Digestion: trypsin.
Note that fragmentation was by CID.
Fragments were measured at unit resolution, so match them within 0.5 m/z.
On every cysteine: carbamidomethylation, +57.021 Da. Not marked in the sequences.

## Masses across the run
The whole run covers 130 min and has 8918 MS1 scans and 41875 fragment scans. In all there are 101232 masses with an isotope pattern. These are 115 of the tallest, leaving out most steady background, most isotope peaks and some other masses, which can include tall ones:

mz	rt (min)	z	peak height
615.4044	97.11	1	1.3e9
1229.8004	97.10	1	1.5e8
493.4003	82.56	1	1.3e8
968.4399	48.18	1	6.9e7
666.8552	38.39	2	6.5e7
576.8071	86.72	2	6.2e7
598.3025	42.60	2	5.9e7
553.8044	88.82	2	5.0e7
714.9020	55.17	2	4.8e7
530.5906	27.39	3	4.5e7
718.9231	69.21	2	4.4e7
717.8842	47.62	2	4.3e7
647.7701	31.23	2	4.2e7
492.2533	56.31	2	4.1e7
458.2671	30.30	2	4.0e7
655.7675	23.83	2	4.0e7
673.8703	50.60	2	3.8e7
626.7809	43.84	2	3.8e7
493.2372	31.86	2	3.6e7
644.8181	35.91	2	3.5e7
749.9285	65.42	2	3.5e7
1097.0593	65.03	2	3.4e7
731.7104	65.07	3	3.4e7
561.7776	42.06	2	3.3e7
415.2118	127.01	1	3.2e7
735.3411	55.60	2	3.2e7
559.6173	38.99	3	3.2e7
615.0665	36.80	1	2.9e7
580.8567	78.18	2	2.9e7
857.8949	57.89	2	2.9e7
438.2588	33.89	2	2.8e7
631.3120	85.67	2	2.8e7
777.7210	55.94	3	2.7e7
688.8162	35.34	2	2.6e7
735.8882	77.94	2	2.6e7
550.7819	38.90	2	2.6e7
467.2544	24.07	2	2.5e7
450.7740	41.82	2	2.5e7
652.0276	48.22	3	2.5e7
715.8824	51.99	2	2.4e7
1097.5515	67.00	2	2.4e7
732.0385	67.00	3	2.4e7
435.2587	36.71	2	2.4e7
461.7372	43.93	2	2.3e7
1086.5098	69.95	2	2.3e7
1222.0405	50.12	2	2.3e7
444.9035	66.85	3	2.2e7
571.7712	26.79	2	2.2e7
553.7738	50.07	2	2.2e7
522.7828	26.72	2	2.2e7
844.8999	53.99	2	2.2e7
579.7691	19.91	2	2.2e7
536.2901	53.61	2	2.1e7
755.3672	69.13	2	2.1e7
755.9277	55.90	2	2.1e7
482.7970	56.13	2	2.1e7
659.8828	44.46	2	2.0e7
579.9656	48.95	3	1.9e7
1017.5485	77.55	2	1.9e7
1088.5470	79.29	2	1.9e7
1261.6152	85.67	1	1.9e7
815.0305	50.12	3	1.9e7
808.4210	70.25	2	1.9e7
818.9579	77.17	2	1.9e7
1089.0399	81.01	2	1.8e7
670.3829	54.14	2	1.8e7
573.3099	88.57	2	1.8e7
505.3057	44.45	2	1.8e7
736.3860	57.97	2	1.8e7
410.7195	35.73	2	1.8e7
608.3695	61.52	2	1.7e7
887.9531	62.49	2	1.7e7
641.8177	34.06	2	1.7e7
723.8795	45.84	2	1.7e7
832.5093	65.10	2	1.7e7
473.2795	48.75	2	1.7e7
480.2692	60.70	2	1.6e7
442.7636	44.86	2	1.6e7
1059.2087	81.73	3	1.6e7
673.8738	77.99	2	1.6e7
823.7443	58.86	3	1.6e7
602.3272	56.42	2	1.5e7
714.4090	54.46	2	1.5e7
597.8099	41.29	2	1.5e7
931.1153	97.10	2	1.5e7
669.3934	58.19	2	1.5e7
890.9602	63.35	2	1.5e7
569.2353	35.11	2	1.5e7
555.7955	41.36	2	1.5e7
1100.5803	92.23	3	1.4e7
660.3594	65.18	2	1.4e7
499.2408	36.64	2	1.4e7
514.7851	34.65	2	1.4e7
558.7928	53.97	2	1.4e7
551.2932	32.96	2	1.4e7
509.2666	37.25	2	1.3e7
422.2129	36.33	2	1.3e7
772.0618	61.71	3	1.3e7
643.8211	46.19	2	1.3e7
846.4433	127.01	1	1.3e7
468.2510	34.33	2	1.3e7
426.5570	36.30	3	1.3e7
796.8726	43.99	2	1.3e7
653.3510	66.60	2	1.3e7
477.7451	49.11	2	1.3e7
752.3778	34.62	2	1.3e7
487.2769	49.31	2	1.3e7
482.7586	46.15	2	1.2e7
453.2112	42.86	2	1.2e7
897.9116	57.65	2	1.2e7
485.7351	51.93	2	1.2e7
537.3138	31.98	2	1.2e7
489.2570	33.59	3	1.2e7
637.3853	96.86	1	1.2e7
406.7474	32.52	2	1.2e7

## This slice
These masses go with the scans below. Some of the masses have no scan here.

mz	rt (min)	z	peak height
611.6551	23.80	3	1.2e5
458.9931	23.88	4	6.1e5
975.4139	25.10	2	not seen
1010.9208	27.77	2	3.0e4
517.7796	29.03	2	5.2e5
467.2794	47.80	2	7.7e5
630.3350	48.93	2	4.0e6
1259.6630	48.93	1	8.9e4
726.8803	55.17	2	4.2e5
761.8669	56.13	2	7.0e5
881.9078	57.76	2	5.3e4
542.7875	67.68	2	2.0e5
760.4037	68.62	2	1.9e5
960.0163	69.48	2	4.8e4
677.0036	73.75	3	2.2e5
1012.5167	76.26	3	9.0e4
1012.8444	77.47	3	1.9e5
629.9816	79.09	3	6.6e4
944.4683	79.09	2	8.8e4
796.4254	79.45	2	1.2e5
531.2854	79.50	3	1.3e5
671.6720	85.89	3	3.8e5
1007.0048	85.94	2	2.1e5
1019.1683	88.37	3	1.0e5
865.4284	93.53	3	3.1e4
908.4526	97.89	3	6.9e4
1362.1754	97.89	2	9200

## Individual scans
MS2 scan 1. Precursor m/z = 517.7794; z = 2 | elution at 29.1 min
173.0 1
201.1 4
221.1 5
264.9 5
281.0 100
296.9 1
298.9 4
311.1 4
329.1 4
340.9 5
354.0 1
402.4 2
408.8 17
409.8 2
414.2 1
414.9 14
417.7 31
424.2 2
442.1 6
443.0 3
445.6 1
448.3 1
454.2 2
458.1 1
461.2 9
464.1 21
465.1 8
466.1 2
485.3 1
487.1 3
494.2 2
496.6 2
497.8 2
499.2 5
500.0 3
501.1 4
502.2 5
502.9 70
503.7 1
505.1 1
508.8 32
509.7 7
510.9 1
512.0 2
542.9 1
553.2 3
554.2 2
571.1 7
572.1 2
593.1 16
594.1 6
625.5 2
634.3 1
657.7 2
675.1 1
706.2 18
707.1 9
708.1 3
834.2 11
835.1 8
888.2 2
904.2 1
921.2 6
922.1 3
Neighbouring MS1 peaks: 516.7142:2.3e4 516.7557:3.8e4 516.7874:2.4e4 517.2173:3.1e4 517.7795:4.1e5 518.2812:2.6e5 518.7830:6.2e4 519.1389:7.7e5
Assigned peaks: 201.1 [b2], 311.1 [b3-H2O], 329.1 [b3], 408.8 [y7-H2O²⁺], 417.7 [y7²⁺], 442.1 [b4], 461.2 [y8²⁺], 464.1 [y4], 465.1 [y4 isotope], 508.8 [parent-H2O²⁺], 553.2 [b5-H2O], 571.1 [b5], 572.1 [b5 isotope], 593.1 [y5], 594.1 [y5 isotope], 706.2 [y6], 707.1 [y6 isotope], 834.2 [y7], 888.2 [b8], 921.2 [y8], 922.1 [y8 isotope]
Possible identities:
1) ISQLEPGYK - 99%

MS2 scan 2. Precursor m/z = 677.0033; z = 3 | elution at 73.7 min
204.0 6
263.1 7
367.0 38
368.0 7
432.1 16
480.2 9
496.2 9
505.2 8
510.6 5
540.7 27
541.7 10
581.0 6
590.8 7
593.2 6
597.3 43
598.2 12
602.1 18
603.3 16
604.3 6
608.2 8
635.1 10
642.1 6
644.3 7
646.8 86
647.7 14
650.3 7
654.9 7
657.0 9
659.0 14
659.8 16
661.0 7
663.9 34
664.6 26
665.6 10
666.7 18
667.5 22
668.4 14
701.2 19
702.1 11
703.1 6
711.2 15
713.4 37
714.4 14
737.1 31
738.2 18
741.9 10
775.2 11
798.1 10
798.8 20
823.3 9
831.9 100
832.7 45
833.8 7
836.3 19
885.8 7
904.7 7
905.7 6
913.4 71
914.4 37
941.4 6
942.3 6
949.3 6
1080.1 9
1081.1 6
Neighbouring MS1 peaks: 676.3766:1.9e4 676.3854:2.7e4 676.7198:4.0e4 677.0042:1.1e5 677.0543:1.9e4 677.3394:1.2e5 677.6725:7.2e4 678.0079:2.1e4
Assigned peaks: 204.0 [y2], 367.0 [y3], 368.0 [y3 isotope], 480.2 [y4], 496.2 [b10-H2O²⁺], 505.2 [b10²⁺], 510.6 [y9²⁺], 540.7 [b11²⁺], 597.3 [b12²⁺], 608.2 [y5], 642.1 [b7-H2O], 646.8 [b13²⁺], 711.2 [b14²⁺], 737.1 [y6], 738.2 [y6 isotope], 775.2 [b15²⁺], 823.3 [y14²⁺ or b8], 831.9 [b16²⁺], 836.3 [y7], 913.4 [b17²⁺], 949.3 [y8], 1080.1 [b11], 1081.1 [b11 isotope]
Possible identities:
1) GPGTAM[Oxidation]EYSVALVEQLYGK - 90%

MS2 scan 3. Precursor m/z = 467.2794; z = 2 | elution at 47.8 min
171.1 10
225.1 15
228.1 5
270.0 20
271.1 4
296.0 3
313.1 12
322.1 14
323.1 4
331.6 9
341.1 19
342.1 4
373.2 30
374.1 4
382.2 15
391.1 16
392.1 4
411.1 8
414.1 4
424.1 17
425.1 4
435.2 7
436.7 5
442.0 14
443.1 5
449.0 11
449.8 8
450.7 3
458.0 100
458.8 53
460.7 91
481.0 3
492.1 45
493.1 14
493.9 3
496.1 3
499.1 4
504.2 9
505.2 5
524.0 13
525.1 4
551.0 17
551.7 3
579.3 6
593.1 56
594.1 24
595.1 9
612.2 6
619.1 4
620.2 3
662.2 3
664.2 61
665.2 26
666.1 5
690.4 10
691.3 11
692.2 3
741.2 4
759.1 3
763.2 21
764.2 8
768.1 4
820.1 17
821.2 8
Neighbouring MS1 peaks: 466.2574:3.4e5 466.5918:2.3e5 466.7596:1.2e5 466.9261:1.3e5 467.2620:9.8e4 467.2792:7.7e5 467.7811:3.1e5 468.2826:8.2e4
Assigned peaks: 171.1 [b2], 270.0 [b3], 322.1 [y2], 341.1 [b4], 373.2 [y7-H2O²⁺], 382.2 [y7²⁺], 414.1 [a5], 424.1 [b5-H2O], 425.1 [b5-H2O isotope], 435.2 [y3], 442.0 [b5], 443.1 [b5 isotope], 458.0 [parent-H2O²⁺], 481.0 [b6-H2O], 492.1 [y4], 493.1 [y4 isotope], 499.1 [b6], 593.1 [y5], 612.2 [b7], 664.2 [y6], 665.2 [y6 isotope], 741.2 [b8-H2O], 759.1 [b8], 763.2 [y7], 764.2 [y7 isotope], 820.1 [y8], 821.2 [y8 isotope]
Possible identities:
1) IGVATGIFR - 99%

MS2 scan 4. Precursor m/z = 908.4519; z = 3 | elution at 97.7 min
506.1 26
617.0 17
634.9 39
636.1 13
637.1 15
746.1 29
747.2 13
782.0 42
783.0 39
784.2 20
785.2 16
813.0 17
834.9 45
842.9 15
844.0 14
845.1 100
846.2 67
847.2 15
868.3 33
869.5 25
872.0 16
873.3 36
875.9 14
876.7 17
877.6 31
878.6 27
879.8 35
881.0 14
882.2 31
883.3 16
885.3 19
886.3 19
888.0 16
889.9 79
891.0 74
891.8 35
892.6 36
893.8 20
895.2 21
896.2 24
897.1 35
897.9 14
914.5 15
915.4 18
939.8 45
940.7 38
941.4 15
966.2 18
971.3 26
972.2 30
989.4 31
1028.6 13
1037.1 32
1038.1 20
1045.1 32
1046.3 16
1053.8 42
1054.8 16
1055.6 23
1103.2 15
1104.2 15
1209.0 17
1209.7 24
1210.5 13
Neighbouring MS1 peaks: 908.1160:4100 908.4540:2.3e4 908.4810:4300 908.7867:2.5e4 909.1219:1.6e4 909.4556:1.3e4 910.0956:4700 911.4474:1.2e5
Assigned peaks: 506.1 [y4], 617.0 [b5], 634.9 [y5], 636.1 [y5 isotope], 746.1 [b6], 747.2 [b6 isotope], 782.0 [y6], 845.1 [b7], 846.2 [b7 isotope], 879.8 [b16²⁺], 895.2 [y7], 939.8 [y17²⁺], 966.2 [y8], 971.3 [b18²⁺], 989.4 [y18²⁺], 1037.1 [y9], 1038.1 [y9 isotope], 1045.1 [b19²⁺], 1053.8 [y19²⁺], 1103.2 [y20²⁺], 1209.0 [b22²⁺]
Possible identities:
1) FQELVEVPWEGATTVAALFEQACK - 90%

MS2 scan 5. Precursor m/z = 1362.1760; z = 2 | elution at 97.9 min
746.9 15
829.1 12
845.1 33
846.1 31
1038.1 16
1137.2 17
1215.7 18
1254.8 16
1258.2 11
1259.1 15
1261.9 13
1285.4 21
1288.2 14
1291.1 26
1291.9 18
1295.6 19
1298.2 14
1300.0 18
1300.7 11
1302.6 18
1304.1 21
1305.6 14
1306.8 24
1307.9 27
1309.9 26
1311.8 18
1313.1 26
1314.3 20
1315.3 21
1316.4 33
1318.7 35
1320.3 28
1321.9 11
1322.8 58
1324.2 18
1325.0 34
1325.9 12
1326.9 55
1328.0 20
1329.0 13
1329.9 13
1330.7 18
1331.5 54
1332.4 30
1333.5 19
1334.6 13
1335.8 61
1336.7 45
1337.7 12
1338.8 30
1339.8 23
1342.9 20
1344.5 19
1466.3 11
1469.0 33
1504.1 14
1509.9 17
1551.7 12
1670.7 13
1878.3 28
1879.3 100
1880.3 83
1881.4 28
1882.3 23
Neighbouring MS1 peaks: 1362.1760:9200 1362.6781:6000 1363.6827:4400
Assigned peaks: 1338.8 [y12], 1339.8 [y12 isotope]
Possible identities:
1) FQELVEVPWEGATTVAALFEQACK - 45%
2) SKM[Oxidation]PPELANALSHEREAVENSEIR - 15%

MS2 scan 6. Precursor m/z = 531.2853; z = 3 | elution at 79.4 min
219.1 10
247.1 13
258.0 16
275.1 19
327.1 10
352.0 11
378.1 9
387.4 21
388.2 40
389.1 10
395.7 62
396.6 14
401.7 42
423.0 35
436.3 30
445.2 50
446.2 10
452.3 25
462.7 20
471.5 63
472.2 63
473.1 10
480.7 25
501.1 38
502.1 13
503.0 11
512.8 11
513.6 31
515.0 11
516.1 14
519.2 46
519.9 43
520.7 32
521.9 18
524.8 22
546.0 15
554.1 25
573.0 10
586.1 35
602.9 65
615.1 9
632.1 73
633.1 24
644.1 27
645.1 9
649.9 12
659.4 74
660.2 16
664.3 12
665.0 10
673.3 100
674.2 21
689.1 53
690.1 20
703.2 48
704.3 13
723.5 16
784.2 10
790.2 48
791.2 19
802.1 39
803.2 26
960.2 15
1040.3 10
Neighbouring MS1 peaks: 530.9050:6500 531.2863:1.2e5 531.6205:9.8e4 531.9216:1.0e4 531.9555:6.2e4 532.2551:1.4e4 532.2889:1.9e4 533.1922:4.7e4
Assigned peaks: 352.0 [y6²⁺], 388.2 [y3], 389.1 [y3 isotope], 395.7 [y7²⁺], 401.7 [b7²⁺], 445.2 [b8²⁺], 452.3 [y8²⁺], 471.5 [b9-H2O²⁺], 480.7 [b9²⁺], 501.1 [y4], 502.1 [y4 isotope], 546.0 [b10²⁺], 602.9 [b11²⁺], 615.1 [y5-NH3], 632.1 [y5], 633.1 [y5 isotope], 659.4 [b12²⁺], 664.3 [y12-H2O²⁺], 673.3 [y12²⁺], 689.1 [b6], 690.1 [b6 isotope], 703.2 [y6], 704.3 [y6 isotope], 723.5 [b13²⁺], 784.2 [b7-H2O], 790.2 [y7], 791.2 [y7 isotope], 802.1 [b7], 960.2 [b9]
Possible identities:
1) VFSPEEISAMILQK - 99%

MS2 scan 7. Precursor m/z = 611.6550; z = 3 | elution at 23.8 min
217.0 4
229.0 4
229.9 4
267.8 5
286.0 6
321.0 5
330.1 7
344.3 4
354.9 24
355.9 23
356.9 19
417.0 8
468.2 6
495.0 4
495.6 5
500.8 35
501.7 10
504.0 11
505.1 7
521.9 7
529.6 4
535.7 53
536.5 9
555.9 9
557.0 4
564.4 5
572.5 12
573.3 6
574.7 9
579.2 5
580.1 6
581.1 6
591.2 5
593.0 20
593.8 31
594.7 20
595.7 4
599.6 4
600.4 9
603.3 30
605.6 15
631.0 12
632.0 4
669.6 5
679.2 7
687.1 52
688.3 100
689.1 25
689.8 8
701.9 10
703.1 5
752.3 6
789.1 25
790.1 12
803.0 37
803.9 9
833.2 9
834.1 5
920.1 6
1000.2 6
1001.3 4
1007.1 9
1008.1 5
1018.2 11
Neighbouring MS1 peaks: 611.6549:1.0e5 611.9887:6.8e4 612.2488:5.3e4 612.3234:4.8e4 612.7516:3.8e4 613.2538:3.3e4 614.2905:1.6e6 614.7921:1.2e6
Assigned peaks: 229.0 [b2], 330.1 [b3], 344.3 [y7²⁺], 500.8 [y10²⁺], 535.7 [y15³⁺], 631.0 [y12-H2O²⁺], 687.1 [y7], 688.3 [y13²⁺], 803.0 [y15²⁺], 833.2 [b7], 834.1 [b7 isotope]
Possible identities:
1) VETKPYDGQKPGTSGLR - 90%

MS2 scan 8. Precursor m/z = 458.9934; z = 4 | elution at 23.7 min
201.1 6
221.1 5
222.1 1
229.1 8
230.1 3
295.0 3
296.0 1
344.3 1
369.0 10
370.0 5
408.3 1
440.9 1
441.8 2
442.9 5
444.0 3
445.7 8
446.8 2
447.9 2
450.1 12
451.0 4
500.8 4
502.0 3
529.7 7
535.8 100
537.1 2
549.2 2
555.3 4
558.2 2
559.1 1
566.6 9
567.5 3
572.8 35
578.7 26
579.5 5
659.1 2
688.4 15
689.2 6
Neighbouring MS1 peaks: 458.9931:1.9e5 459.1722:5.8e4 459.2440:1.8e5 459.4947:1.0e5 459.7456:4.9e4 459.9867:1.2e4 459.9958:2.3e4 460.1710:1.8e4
Same neutral mass as scan 7, at another charge and at about the same time. Recurring here: scan 7's b2, y13²⁺ and y15³⁺.
Assigned peaks: 201.1 [a2], 229.1 [b2], 445.7 [b8²⁺], 535.8 [y15³⁺], 555.3 [b5], 558.2 [y11²⁺], 572.8 [y16-H2O³⁺], 578.7 [y16³⁺], 688.4 [y13²⁺]
Possible identities:
1) VETKPYDGQKPGTSGLR - 99%

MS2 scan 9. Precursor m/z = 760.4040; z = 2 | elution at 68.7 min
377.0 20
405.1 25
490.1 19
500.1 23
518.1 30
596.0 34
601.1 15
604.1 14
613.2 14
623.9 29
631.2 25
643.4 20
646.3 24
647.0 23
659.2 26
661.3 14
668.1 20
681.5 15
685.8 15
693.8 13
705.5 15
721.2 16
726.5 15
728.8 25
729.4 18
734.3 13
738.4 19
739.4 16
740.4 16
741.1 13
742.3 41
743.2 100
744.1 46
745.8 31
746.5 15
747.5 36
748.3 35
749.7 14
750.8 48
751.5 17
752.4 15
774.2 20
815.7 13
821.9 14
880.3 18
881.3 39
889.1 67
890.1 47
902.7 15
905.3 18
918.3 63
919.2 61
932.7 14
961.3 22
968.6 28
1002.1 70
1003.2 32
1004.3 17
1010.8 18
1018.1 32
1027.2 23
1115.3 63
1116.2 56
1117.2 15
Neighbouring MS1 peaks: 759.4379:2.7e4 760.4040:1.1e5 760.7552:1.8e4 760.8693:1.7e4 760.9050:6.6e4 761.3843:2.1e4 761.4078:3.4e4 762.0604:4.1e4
Assigned peaks: 377.0 [a4], 405.1 [b4], 490.1 [a5], 500.1 [b5-H2O], 518.1 [b5], 613.2 [b6-H2O], 631.2 [b6], 643.4 [y12²⁺], 659.2 [y6], 751.5 [parent-H2O²⁺], 774.2 [y7], 889.1 [y8], 890.1 [y8 isotope], 918.3 [b9], 1002.1 [y9], 1003.2 [y9 isotope], 1115.3 [y10], 1116.2 [y10 isotope]
Possible identities:
1) FSGILIDDGLNLDK - 99%

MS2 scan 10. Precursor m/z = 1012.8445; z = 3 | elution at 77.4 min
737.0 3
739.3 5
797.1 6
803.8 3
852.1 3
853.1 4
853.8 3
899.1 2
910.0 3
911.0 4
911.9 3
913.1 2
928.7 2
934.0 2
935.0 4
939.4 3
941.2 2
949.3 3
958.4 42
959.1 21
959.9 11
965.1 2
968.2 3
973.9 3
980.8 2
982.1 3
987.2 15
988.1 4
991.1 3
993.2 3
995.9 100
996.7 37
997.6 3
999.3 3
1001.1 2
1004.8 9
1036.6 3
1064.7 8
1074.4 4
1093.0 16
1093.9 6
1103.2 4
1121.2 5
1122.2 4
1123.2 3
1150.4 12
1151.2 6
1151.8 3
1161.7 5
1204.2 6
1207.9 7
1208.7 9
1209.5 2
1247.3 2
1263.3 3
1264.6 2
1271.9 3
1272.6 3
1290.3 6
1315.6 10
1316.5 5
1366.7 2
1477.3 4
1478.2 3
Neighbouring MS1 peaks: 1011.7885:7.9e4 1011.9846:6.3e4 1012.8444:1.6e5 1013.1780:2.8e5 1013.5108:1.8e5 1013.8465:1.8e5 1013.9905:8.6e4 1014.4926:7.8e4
Assigned peaks: 958.4 [y17²⁺], 1064.7 [y19²⁺], 1093.0 [y20²⁺], 1150.4 [y21²⁺], 1315.6 [y24²⁺]
Possible identities:
1) YAATSQDN[Deamidated]GLVPIVEPEILLDGEHGIER - 85%

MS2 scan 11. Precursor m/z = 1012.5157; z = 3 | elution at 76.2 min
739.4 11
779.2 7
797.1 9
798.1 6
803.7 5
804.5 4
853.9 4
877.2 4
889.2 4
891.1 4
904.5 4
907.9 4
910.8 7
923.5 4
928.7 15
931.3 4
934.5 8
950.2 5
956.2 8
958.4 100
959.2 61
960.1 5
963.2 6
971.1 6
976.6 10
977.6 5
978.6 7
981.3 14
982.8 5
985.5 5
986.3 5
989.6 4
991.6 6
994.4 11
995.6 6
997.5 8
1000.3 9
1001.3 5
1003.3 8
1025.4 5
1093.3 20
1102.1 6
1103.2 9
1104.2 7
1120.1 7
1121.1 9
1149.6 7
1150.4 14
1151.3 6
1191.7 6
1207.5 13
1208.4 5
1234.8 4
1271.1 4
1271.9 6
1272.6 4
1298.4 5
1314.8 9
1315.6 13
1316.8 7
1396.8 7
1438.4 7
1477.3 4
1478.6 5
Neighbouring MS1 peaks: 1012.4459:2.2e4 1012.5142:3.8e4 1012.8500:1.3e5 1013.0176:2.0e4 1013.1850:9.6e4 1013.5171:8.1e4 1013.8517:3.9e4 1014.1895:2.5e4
Relative to scan 10, this peptide measures about 0.99 Da lighter. Shared peaks include that scan's y20²⁺, y21²⁺ and y24²⁺.
Assigned peaks: 739.4 [y13²⁺], 934.5 [y26³⁺], 958.4 [y17²⁺ or y27³⁺], 1025.4 [y9], 1093.3 [y20²⁺], 1150.4 [y21²⁺], 1207.5 [y22²⁺], 1271.9 [y23²⁺], 1315.6 [y24²⁺]
Possible identities:
1) YAATSQDNGLVPIVEPEILLDGEHGIER - 90%

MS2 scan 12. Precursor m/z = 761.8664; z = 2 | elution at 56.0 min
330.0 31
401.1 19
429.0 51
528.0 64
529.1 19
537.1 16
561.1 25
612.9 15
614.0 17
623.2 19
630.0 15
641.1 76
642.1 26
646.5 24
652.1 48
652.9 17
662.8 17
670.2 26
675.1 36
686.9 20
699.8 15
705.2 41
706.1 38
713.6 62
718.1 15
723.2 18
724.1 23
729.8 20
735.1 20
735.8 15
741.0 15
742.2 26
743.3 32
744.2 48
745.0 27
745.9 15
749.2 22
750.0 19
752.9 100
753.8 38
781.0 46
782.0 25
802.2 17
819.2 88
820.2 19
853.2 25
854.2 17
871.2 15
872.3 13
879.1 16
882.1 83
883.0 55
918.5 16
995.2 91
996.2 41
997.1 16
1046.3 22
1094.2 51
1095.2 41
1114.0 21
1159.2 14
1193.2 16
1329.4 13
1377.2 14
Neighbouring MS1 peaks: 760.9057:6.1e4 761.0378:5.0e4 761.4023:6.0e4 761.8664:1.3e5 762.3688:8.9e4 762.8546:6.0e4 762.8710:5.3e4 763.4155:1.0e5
Assigned peaks: 330.0 [b3], 401.1 [a4], 429.0 [b4], 528.0 [b5], 529.1 [b5 isotope], 537.1 [y4], 623.2 [b6-H2O], 641.1 [b6], 642.1 [b6 isotope], 652.1 [y5], 652.9 [y5 isotope], 724.1 [b7-H2O], 742.2 [b7], 752.9 [parent-H2O²⁺], 781.0 [y6], 782.0 [y6 isotope], 853.2 [b8-H2O], 854.2 [b8-H2O isotope], 871.2 [b8], 882.1 [y7], 883.0 [y7 isotope], 995.2 [y8], 996.2 [y8 isotope], 1094.2 [y9], 1095.2 [y9 isotope]
Possible identities:
1) DDVVVLTEDNFEK - 99%

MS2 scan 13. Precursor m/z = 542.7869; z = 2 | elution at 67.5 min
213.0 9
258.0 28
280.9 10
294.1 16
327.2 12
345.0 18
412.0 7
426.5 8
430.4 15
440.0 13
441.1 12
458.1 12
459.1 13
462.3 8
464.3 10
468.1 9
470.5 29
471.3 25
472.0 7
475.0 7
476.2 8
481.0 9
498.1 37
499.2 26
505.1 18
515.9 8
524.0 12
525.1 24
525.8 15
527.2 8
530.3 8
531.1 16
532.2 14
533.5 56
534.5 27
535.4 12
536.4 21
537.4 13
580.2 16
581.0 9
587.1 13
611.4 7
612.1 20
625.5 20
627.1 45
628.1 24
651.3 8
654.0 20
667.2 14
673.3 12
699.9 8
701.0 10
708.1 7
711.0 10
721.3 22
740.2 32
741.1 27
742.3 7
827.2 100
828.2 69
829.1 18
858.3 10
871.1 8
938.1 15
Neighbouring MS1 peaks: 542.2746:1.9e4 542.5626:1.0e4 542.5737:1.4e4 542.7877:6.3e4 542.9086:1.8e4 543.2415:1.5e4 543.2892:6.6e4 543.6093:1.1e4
Assigned peaks: 258.0 [b3], 294.1 [y2], 345.0 [b4], 441.1 [y3], 458.1 [b5], 498.1 [y4], 533.5 [parent-H2O²⁺], 587.1 [b6], 627.1 [y5], 628.1 [y5 isotope], 740.2 [y6], 827.2 [y7], 828.2 [y7 isotope]
Possible identities:
1) SGISLEGFFK - 99%

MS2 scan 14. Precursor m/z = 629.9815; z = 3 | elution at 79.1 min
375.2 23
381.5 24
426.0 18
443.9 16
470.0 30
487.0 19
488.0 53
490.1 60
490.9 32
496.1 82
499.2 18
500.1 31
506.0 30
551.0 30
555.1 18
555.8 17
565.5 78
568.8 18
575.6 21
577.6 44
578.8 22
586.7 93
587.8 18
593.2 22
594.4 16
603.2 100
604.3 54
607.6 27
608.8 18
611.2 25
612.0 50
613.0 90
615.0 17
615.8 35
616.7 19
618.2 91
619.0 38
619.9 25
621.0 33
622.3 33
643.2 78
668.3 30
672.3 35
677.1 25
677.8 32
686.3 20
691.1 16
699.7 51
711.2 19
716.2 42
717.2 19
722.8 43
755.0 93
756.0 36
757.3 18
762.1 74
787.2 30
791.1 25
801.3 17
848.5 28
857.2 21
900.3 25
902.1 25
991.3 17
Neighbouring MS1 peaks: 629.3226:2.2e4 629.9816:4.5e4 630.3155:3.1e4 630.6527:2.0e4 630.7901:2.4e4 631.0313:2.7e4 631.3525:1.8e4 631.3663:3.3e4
Assigned peaks: 375.2 [y3], 426.0 [b4-H2O], 443.9 [b4], 487.0 [b9²⁺], 490.1 [y4], 551.0 [b10²⁺ or y10²⁺], 586.7 [b11²⁺], 603.2 [y5], 615.8 [y11²⁺], 643.2 [b12²⁺], 672.3 [y12²⁺], 699.7 [b13²⁺], 716.2 [y6], 717.2 [y6 isotope], 722.8 [y13²⁺], 757.3 [b14²⁺], 787.2 [y7 or b7], 857.2 [b16²⁺], 902.1 [b8]
Possible identities:
1) EENATIEDAQAIIDSIR - 99%

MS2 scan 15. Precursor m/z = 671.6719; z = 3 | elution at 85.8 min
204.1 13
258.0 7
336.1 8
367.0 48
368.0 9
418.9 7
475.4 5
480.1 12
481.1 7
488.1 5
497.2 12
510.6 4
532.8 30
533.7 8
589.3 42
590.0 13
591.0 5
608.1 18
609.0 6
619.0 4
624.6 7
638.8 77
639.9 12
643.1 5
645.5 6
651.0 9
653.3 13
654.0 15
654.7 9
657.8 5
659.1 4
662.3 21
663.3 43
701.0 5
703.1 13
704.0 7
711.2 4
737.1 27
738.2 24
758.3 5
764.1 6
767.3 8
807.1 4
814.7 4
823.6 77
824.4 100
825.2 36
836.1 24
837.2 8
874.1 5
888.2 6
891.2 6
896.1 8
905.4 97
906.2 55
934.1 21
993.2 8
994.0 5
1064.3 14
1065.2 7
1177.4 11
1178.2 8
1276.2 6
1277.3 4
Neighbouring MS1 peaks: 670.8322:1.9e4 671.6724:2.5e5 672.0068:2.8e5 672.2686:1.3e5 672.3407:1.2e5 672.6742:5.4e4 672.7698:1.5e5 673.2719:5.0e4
Compared with scan 2, this peptide measures about 15.99 Da lighter. Recurring here: scan 2's y2, y3, y4, y5, y6, y7 and y9²⁺. Moved by the same mass, divided by the ion's charge: scan 2's b10²⁺ to 497.2, b11 to 1064.3, b11²⁺ to 532.8, b12²⁺ to 589.3, b13²⁺ to 638.8.
Assigned peaks: 204.1 [y2], 367.0 [y3], 368.0 [y3 isotope], 480.1 [y4], 488.1 [b10-H2O²⁺], 497.2 [b10²⁺], 510.6 [y9²⁺], 532.8 [b11²⁺], 589.3 [b12²⁺], 608.1 [y5], 609.0 [y5 isotope], 638.8 [b13²⁺], 703.1 [b14²⁺], 737.1 [y6], 758.3 [b15-H2O²⁺], 767.3 [b15²⁺], 807.1 [b8], 814.7 [b16-H2O²⁺], 824.4 [b16²⁺], 836.1 [y7], 837.2 [y7 isotope], 905.4 [b17²⁺], 934.1 [b18²⁺], 993.2 [b10], 994.0 [b10 isotope], 1064.3 [b11], 1065.2 [b11 isotope], 1177.4 [b12], 1178.2 [b12 isotope]
Possible identities:
1) GPGTAMEYSVALVEQLYGK - 90%

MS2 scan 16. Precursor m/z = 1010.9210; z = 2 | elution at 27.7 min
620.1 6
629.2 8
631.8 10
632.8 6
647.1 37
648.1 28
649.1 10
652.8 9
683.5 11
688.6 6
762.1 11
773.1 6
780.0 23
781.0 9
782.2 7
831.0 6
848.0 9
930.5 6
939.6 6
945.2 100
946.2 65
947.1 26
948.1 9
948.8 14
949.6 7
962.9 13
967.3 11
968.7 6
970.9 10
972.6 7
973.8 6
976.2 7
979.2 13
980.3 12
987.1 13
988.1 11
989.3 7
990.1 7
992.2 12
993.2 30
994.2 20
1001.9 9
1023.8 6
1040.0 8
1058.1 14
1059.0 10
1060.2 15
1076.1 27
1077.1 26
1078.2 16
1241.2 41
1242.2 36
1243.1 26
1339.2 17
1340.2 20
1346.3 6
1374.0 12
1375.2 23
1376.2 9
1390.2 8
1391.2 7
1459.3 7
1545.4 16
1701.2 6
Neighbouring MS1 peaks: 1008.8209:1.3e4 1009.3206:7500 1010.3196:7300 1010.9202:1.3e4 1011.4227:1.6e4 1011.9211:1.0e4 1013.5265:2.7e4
Assigned peaks: 620.1 [b6], 629.2 [y7-H2O], 647.1 [y7], 762.1 [b7-H2O], 773.1 [y16²⁺], 780.0 [b7], 781.0 [b7 isotope], 945.2 [y10], 946.2 [y10 isotope], 987.1 [b9-H2O], 1001.9 [parent-H2O²⁺], 1058.1 [b10-H2O], 1059.0 [b10-H2O isotope], 1076.1 [b10], 1241.2 [y13], 1242.2 [y13 isotope], 1346.3 [a13], 1545.4 [y16]
Possible identities:
1) CSDLSGCPQAPSNPGGDSSK - 85%

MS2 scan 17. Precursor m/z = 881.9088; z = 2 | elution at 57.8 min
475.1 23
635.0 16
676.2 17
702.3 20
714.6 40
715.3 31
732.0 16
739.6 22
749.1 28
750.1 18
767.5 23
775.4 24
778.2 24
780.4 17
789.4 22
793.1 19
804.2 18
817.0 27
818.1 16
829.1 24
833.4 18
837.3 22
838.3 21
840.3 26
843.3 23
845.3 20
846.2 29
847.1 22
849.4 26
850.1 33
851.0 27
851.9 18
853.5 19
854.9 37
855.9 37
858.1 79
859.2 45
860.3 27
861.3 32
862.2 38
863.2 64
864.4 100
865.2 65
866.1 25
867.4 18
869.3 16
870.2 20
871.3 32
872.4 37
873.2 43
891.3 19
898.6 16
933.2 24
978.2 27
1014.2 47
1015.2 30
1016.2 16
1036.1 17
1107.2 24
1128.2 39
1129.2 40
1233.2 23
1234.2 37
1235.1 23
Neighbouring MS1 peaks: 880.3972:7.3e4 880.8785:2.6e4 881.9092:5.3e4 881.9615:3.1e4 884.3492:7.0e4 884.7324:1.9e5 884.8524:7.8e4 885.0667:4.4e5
Assigned peaks: 635.0 [b5], 732.0 [b6-NH3], 749.1 [b6], 829.1 [b7-NH3], 846.2 [b7], 860.3 [y7], 873.2 [parent-H2O²⁺], 1014.2 [y9], 1015.2 [y9 isotope], 1128.2 [y10]
Possible identities:
1) WADYVNPGCVDIEPK - 90%

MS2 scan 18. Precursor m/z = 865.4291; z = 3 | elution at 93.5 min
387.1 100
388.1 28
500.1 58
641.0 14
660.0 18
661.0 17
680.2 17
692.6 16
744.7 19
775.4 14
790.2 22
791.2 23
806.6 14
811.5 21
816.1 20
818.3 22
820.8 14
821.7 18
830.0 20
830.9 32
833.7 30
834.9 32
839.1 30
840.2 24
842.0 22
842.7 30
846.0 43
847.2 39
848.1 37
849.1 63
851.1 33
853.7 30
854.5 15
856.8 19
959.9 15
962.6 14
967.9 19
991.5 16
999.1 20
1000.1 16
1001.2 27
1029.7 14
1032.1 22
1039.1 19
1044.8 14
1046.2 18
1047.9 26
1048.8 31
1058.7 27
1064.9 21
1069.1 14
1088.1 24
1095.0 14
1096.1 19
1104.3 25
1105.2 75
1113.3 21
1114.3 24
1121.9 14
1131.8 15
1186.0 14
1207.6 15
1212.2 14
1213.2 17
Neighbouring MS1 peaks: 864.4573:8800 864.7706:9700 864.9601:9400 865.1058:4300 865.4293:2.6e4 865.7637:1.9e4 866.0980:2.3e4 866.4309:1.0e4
Assigned peaks: 387.1 [y3], 388.1 [y3 isotope], 500.1 [y4], 660.0 [y5], 680.2 [b14²⁺], 846.0 [y7], 967.9 [b20²⁺], 1047.9 [b21²⁺], 1088.1 [y10], 1104.3 [b22²⁺], 1113.3 [b12]
Possible identities:
1) VFSPEAGAAAVIVFFGANDACLPDR - 70%

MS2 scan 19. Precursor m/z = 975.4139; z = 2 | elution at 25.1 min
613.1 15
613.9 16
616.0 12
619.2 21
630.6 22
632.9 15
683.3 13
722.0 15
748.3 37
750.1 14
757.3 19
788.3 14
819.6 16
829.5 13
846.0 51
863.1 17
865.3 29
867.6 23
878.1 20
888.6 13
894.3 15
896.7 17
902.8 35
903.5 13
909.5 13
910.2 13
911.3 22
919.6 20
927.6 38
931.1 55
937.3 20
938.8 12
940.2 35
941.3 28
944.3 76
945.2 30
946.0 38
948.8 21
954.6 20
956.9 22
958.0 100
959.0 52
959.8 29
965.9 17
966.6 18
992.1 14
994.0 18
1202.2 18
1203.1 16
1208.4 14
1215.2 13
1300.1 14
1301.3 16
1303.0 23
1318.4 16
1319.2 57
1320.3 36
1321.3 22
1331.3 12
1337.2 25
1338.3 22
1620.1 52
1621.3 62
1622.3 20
Assigned peaks: 613.1 [b7], 619.2 [y5], 748.3 [y6], 863.1 [y7], 958.0 [b10], 959.0 [b10 isotope], 992.1 [y8], 1202.2 [b12], 1203.1 [b12 isotope], 1208.4 [y10], 1331.3 [b13], 1337.2 [y11], 1338.3 [y11 isotope]
Possible identities:
1) SGGKPADESEEDESRDEL - 99%

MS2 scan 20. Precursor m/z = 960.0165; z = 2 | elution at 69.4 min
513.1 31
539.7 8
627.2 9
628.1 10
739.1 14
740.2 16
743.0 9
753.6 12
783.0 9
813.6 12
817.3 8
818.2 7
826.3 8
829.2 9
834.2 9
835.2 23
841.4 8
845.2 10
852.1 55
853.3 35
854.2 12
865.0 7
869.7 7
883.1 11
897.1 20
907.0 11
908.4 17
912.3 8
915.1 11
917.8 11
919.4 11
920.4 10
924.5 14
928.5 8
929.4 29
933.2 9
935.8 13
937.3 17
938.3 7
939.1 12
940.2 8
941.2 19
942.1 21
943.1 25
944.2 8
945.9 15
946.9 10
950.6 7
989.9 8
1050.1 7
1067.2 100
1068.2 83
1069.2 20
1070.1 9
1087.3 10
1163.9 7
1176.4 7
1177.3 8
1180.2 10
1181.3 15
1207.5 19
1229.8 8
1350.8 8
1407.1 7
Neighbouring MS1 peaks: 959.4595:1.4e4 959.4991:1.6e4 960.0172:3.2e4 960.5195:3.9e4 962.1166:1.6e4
Assigned peaks: 513.1 [y4], 627.2 [y5], 739.1 [b7], 740.2 [y6], 834.2 [b8-H2O], 835.2 [b8-NH3], 852.1 [b8], 853.3 [b8 isotope], 950.6 [parent-H2O²⁺], 1067.2 [y9], 1068.2 [y9 isotope], 1180.2 [y10]
Possible identities:
1) IVNDPLSLPDDLNPQLR - 75%

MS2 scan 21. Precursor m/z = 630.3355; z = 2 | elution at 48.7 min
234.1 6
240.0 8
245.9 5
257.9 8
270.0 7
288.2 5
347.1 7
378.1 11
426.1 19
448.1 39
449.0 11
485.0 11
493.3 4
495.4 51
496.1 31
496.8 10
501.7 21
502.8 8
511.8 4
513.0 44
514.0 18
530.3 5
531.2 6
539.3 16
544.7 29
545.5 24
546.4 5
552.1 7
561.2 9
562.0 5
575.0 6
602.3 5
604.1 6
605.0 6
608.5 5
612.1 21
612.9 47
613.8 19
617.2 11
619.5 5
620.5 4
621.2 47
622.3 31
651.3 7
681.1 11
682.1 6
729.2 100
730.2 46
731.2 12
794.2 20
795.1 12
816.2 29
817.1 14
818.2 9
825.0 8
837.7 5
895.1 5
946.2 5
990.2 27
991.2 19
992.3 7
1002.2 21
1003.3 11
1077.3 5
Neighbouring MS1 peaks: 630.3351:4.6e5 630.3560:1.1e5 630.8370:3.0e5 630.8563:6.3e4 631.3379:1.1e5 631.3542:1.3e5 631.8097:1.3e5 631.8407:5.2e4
Assigned peaks: 234.1 [y2], 240.0 [b2-H2O], 257.9 [b2], 347.1 [y3], 426.1 [b3-H2O], 448.1 [y4], 449.0 [y4 isotope], 501.7 [y9²⁺], 513.0 [b4-H2O], 561.2 [y5], 621.2 [parent-H2O²⁺], 681.1 [b6-H2O], 729.2 [y7], 730.2 [y7 isotope], 794.2 [b7-H2O], 816.2 [y8], 817.1 [y8 isotope], 895.1 [b8-H2O], 1002.2 [y9], 1003.3 [y9 isotope]
Possible identities:
1) EQWSPALTISK - 95%

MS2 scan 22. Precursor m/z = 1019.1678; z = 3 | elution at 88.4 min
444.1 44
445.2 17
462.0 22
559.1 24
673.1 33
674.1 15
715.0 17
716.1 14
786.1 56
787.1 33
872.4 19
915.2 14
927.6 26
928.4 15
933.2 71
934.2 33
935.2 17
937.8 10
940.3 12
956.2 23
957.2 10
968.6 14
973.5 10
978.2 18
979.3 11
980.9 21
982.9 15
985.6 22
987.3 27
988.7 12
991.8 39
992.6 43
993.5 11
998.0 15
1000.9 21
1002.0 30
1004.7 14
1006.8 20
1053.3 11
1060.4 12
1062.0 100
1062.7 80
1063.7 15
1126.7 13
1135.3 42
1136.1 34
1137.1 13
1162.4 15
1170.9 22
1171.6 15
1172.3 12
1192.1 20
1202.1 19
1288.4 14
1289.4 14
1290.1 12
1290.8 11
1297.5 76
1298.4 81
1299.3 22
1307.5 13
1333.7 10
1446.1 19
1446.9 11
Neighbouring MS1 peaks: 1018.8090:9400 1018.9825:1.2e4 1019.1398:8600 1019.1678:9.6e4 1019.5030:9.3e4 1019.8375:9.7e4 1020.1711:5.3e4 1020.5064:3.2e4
Assigned peaks: 444.1 [y4], 445.2 [y4 isotope], 462.0 [b5], 559.1 [y5 or b6], 673.1 [y6], 674.1 [y6 isotope], 786.1 [y7 or b9], 915.2 [b10-H2O], 927.6 [y17²⁺], 933.2 [b19²⁺ or b10], 956.2 [y9], 957.2 [y9 isotope], 1006.8 [b20²⁺], 1062.0 [y20²⁺], 1135.3 [y21²⁺ or b23²⁺], 1170.9 [y22²⁺], 1192.1 [b24²⁺], 1288.4 [y25-H2O²⁺], 1297.5 [y25²⁺], 1298.4 [b14], 1299.3 [b14 isotope], 1446.1 [b29-H2O²⁺]
Possible identities:
1) TAFAAPGVAFPGNPFDFSAM[Oxidation]SGLLNDPSIK - 90%

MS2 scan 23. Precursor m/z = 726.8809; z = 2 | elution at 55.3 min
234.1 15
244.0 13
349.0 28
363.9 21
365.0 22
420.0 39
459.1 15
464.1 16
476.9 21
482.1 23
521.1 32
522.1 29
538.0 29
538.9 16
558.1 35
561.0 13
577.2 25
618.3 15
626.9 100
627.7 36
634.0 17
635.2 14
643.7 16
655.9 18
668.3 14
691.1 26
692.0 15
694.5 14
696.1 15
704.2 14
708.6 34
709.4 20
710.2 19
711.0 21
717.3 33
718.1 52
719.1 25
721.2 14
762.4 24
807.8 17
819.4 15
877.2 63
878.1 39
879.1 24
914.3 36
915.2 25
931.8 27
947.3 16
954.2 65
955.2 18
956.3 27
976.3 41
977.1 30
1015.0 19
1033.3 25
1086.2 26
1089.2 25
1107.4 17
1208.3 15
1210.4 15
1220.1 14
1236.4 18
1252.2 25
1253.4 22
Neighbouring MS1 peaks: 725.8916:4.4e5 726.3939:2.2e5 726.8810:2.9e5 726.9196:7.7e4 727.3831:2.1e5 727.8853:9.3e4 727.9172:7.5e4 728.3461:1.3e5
Assigned peaks: 234.1 [y2], 349.0 [y3], 363.9 [b3], 420.0 [y4], 459.1 [b4-H2O], 521.1 [y5], 558.1 [b5-H2O], 626.9 [y11²⁺], 634.0 [y6], 691.1 [b6], 692.0 [b6 isotope], 718.1 [parent-H2O²⁺], 877.2 [y8], 878.1 [y8 isotope], 914.3 [b8-H2O], 915.2 [b8-H2O isotope], 976.3 [y9], 977.1 [y9 isotope], 1033.3 [b9]
Possible identities:
1) TVYLVDQLTADSK - 99%

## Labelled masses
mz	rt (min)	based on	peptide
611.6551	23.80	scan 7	VETKPYDGQKPGTSGLR
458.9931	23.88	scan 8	VETKPYDGQKPGTSGLR
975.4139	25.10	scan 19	SGGKPADESEEDESRDEL
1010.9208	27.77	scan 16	CSDLSGCPQAPSNPGGDSSK
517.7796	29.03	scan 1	ISQLEPGYK
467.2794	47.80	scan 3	IGVATGIFR
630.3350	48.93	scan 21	EQWSPALTISK
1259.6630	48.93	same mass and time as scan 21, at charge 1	EQWSPALTISK
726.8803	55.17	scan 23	TVYLVDQLTADSK
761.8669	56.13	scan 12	DDVVVLTEDNFEK
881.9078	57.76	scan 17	WADYVNPGCVDIEPK
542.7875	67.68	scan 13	SGISLEGFFK
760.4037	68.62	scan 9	FSGILIDDGLNLDK
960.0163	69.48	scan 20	IVNDPLSLPDDLNPQLR (uncertain)
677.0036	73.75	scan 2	GPGTAM[Oxidation]EYSVALVEQLYGK
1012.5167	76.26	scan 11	YAATSQDNGLVPIVEPEILLDGEHGIER
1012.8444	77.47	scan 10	YAATSQDN[Deamidated]GLVPIVEPEILLDGEHGIER
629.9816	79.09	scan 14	EENATIEDAQAIIDSIR
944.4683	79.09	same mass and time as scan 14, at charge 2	EENATIEDAQAIIDSIR
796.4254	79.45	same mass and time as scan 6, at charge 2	VFSPEEISAMILQK
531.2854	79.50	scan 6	VFSPEEISAMILQK
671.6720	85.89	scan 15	GPGTAMEYSVALVEQLYGK
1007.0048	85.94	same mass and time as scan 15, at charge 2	GPGTAMEYSVALVEQLYGK
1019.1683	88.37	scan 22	TAFAAPGVAFPGNPFDFSAM[Oxidation]SGLLNDPSIK
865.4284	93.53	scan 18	VFSPEAGAAAVIVFFGANDACLPDR (uncertain)
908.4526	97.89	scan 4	FQELVEVPWEGATTVAALFEQACK
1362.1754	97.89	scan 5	FQELVEVPWEGATTVAALFEQACK (only a guess)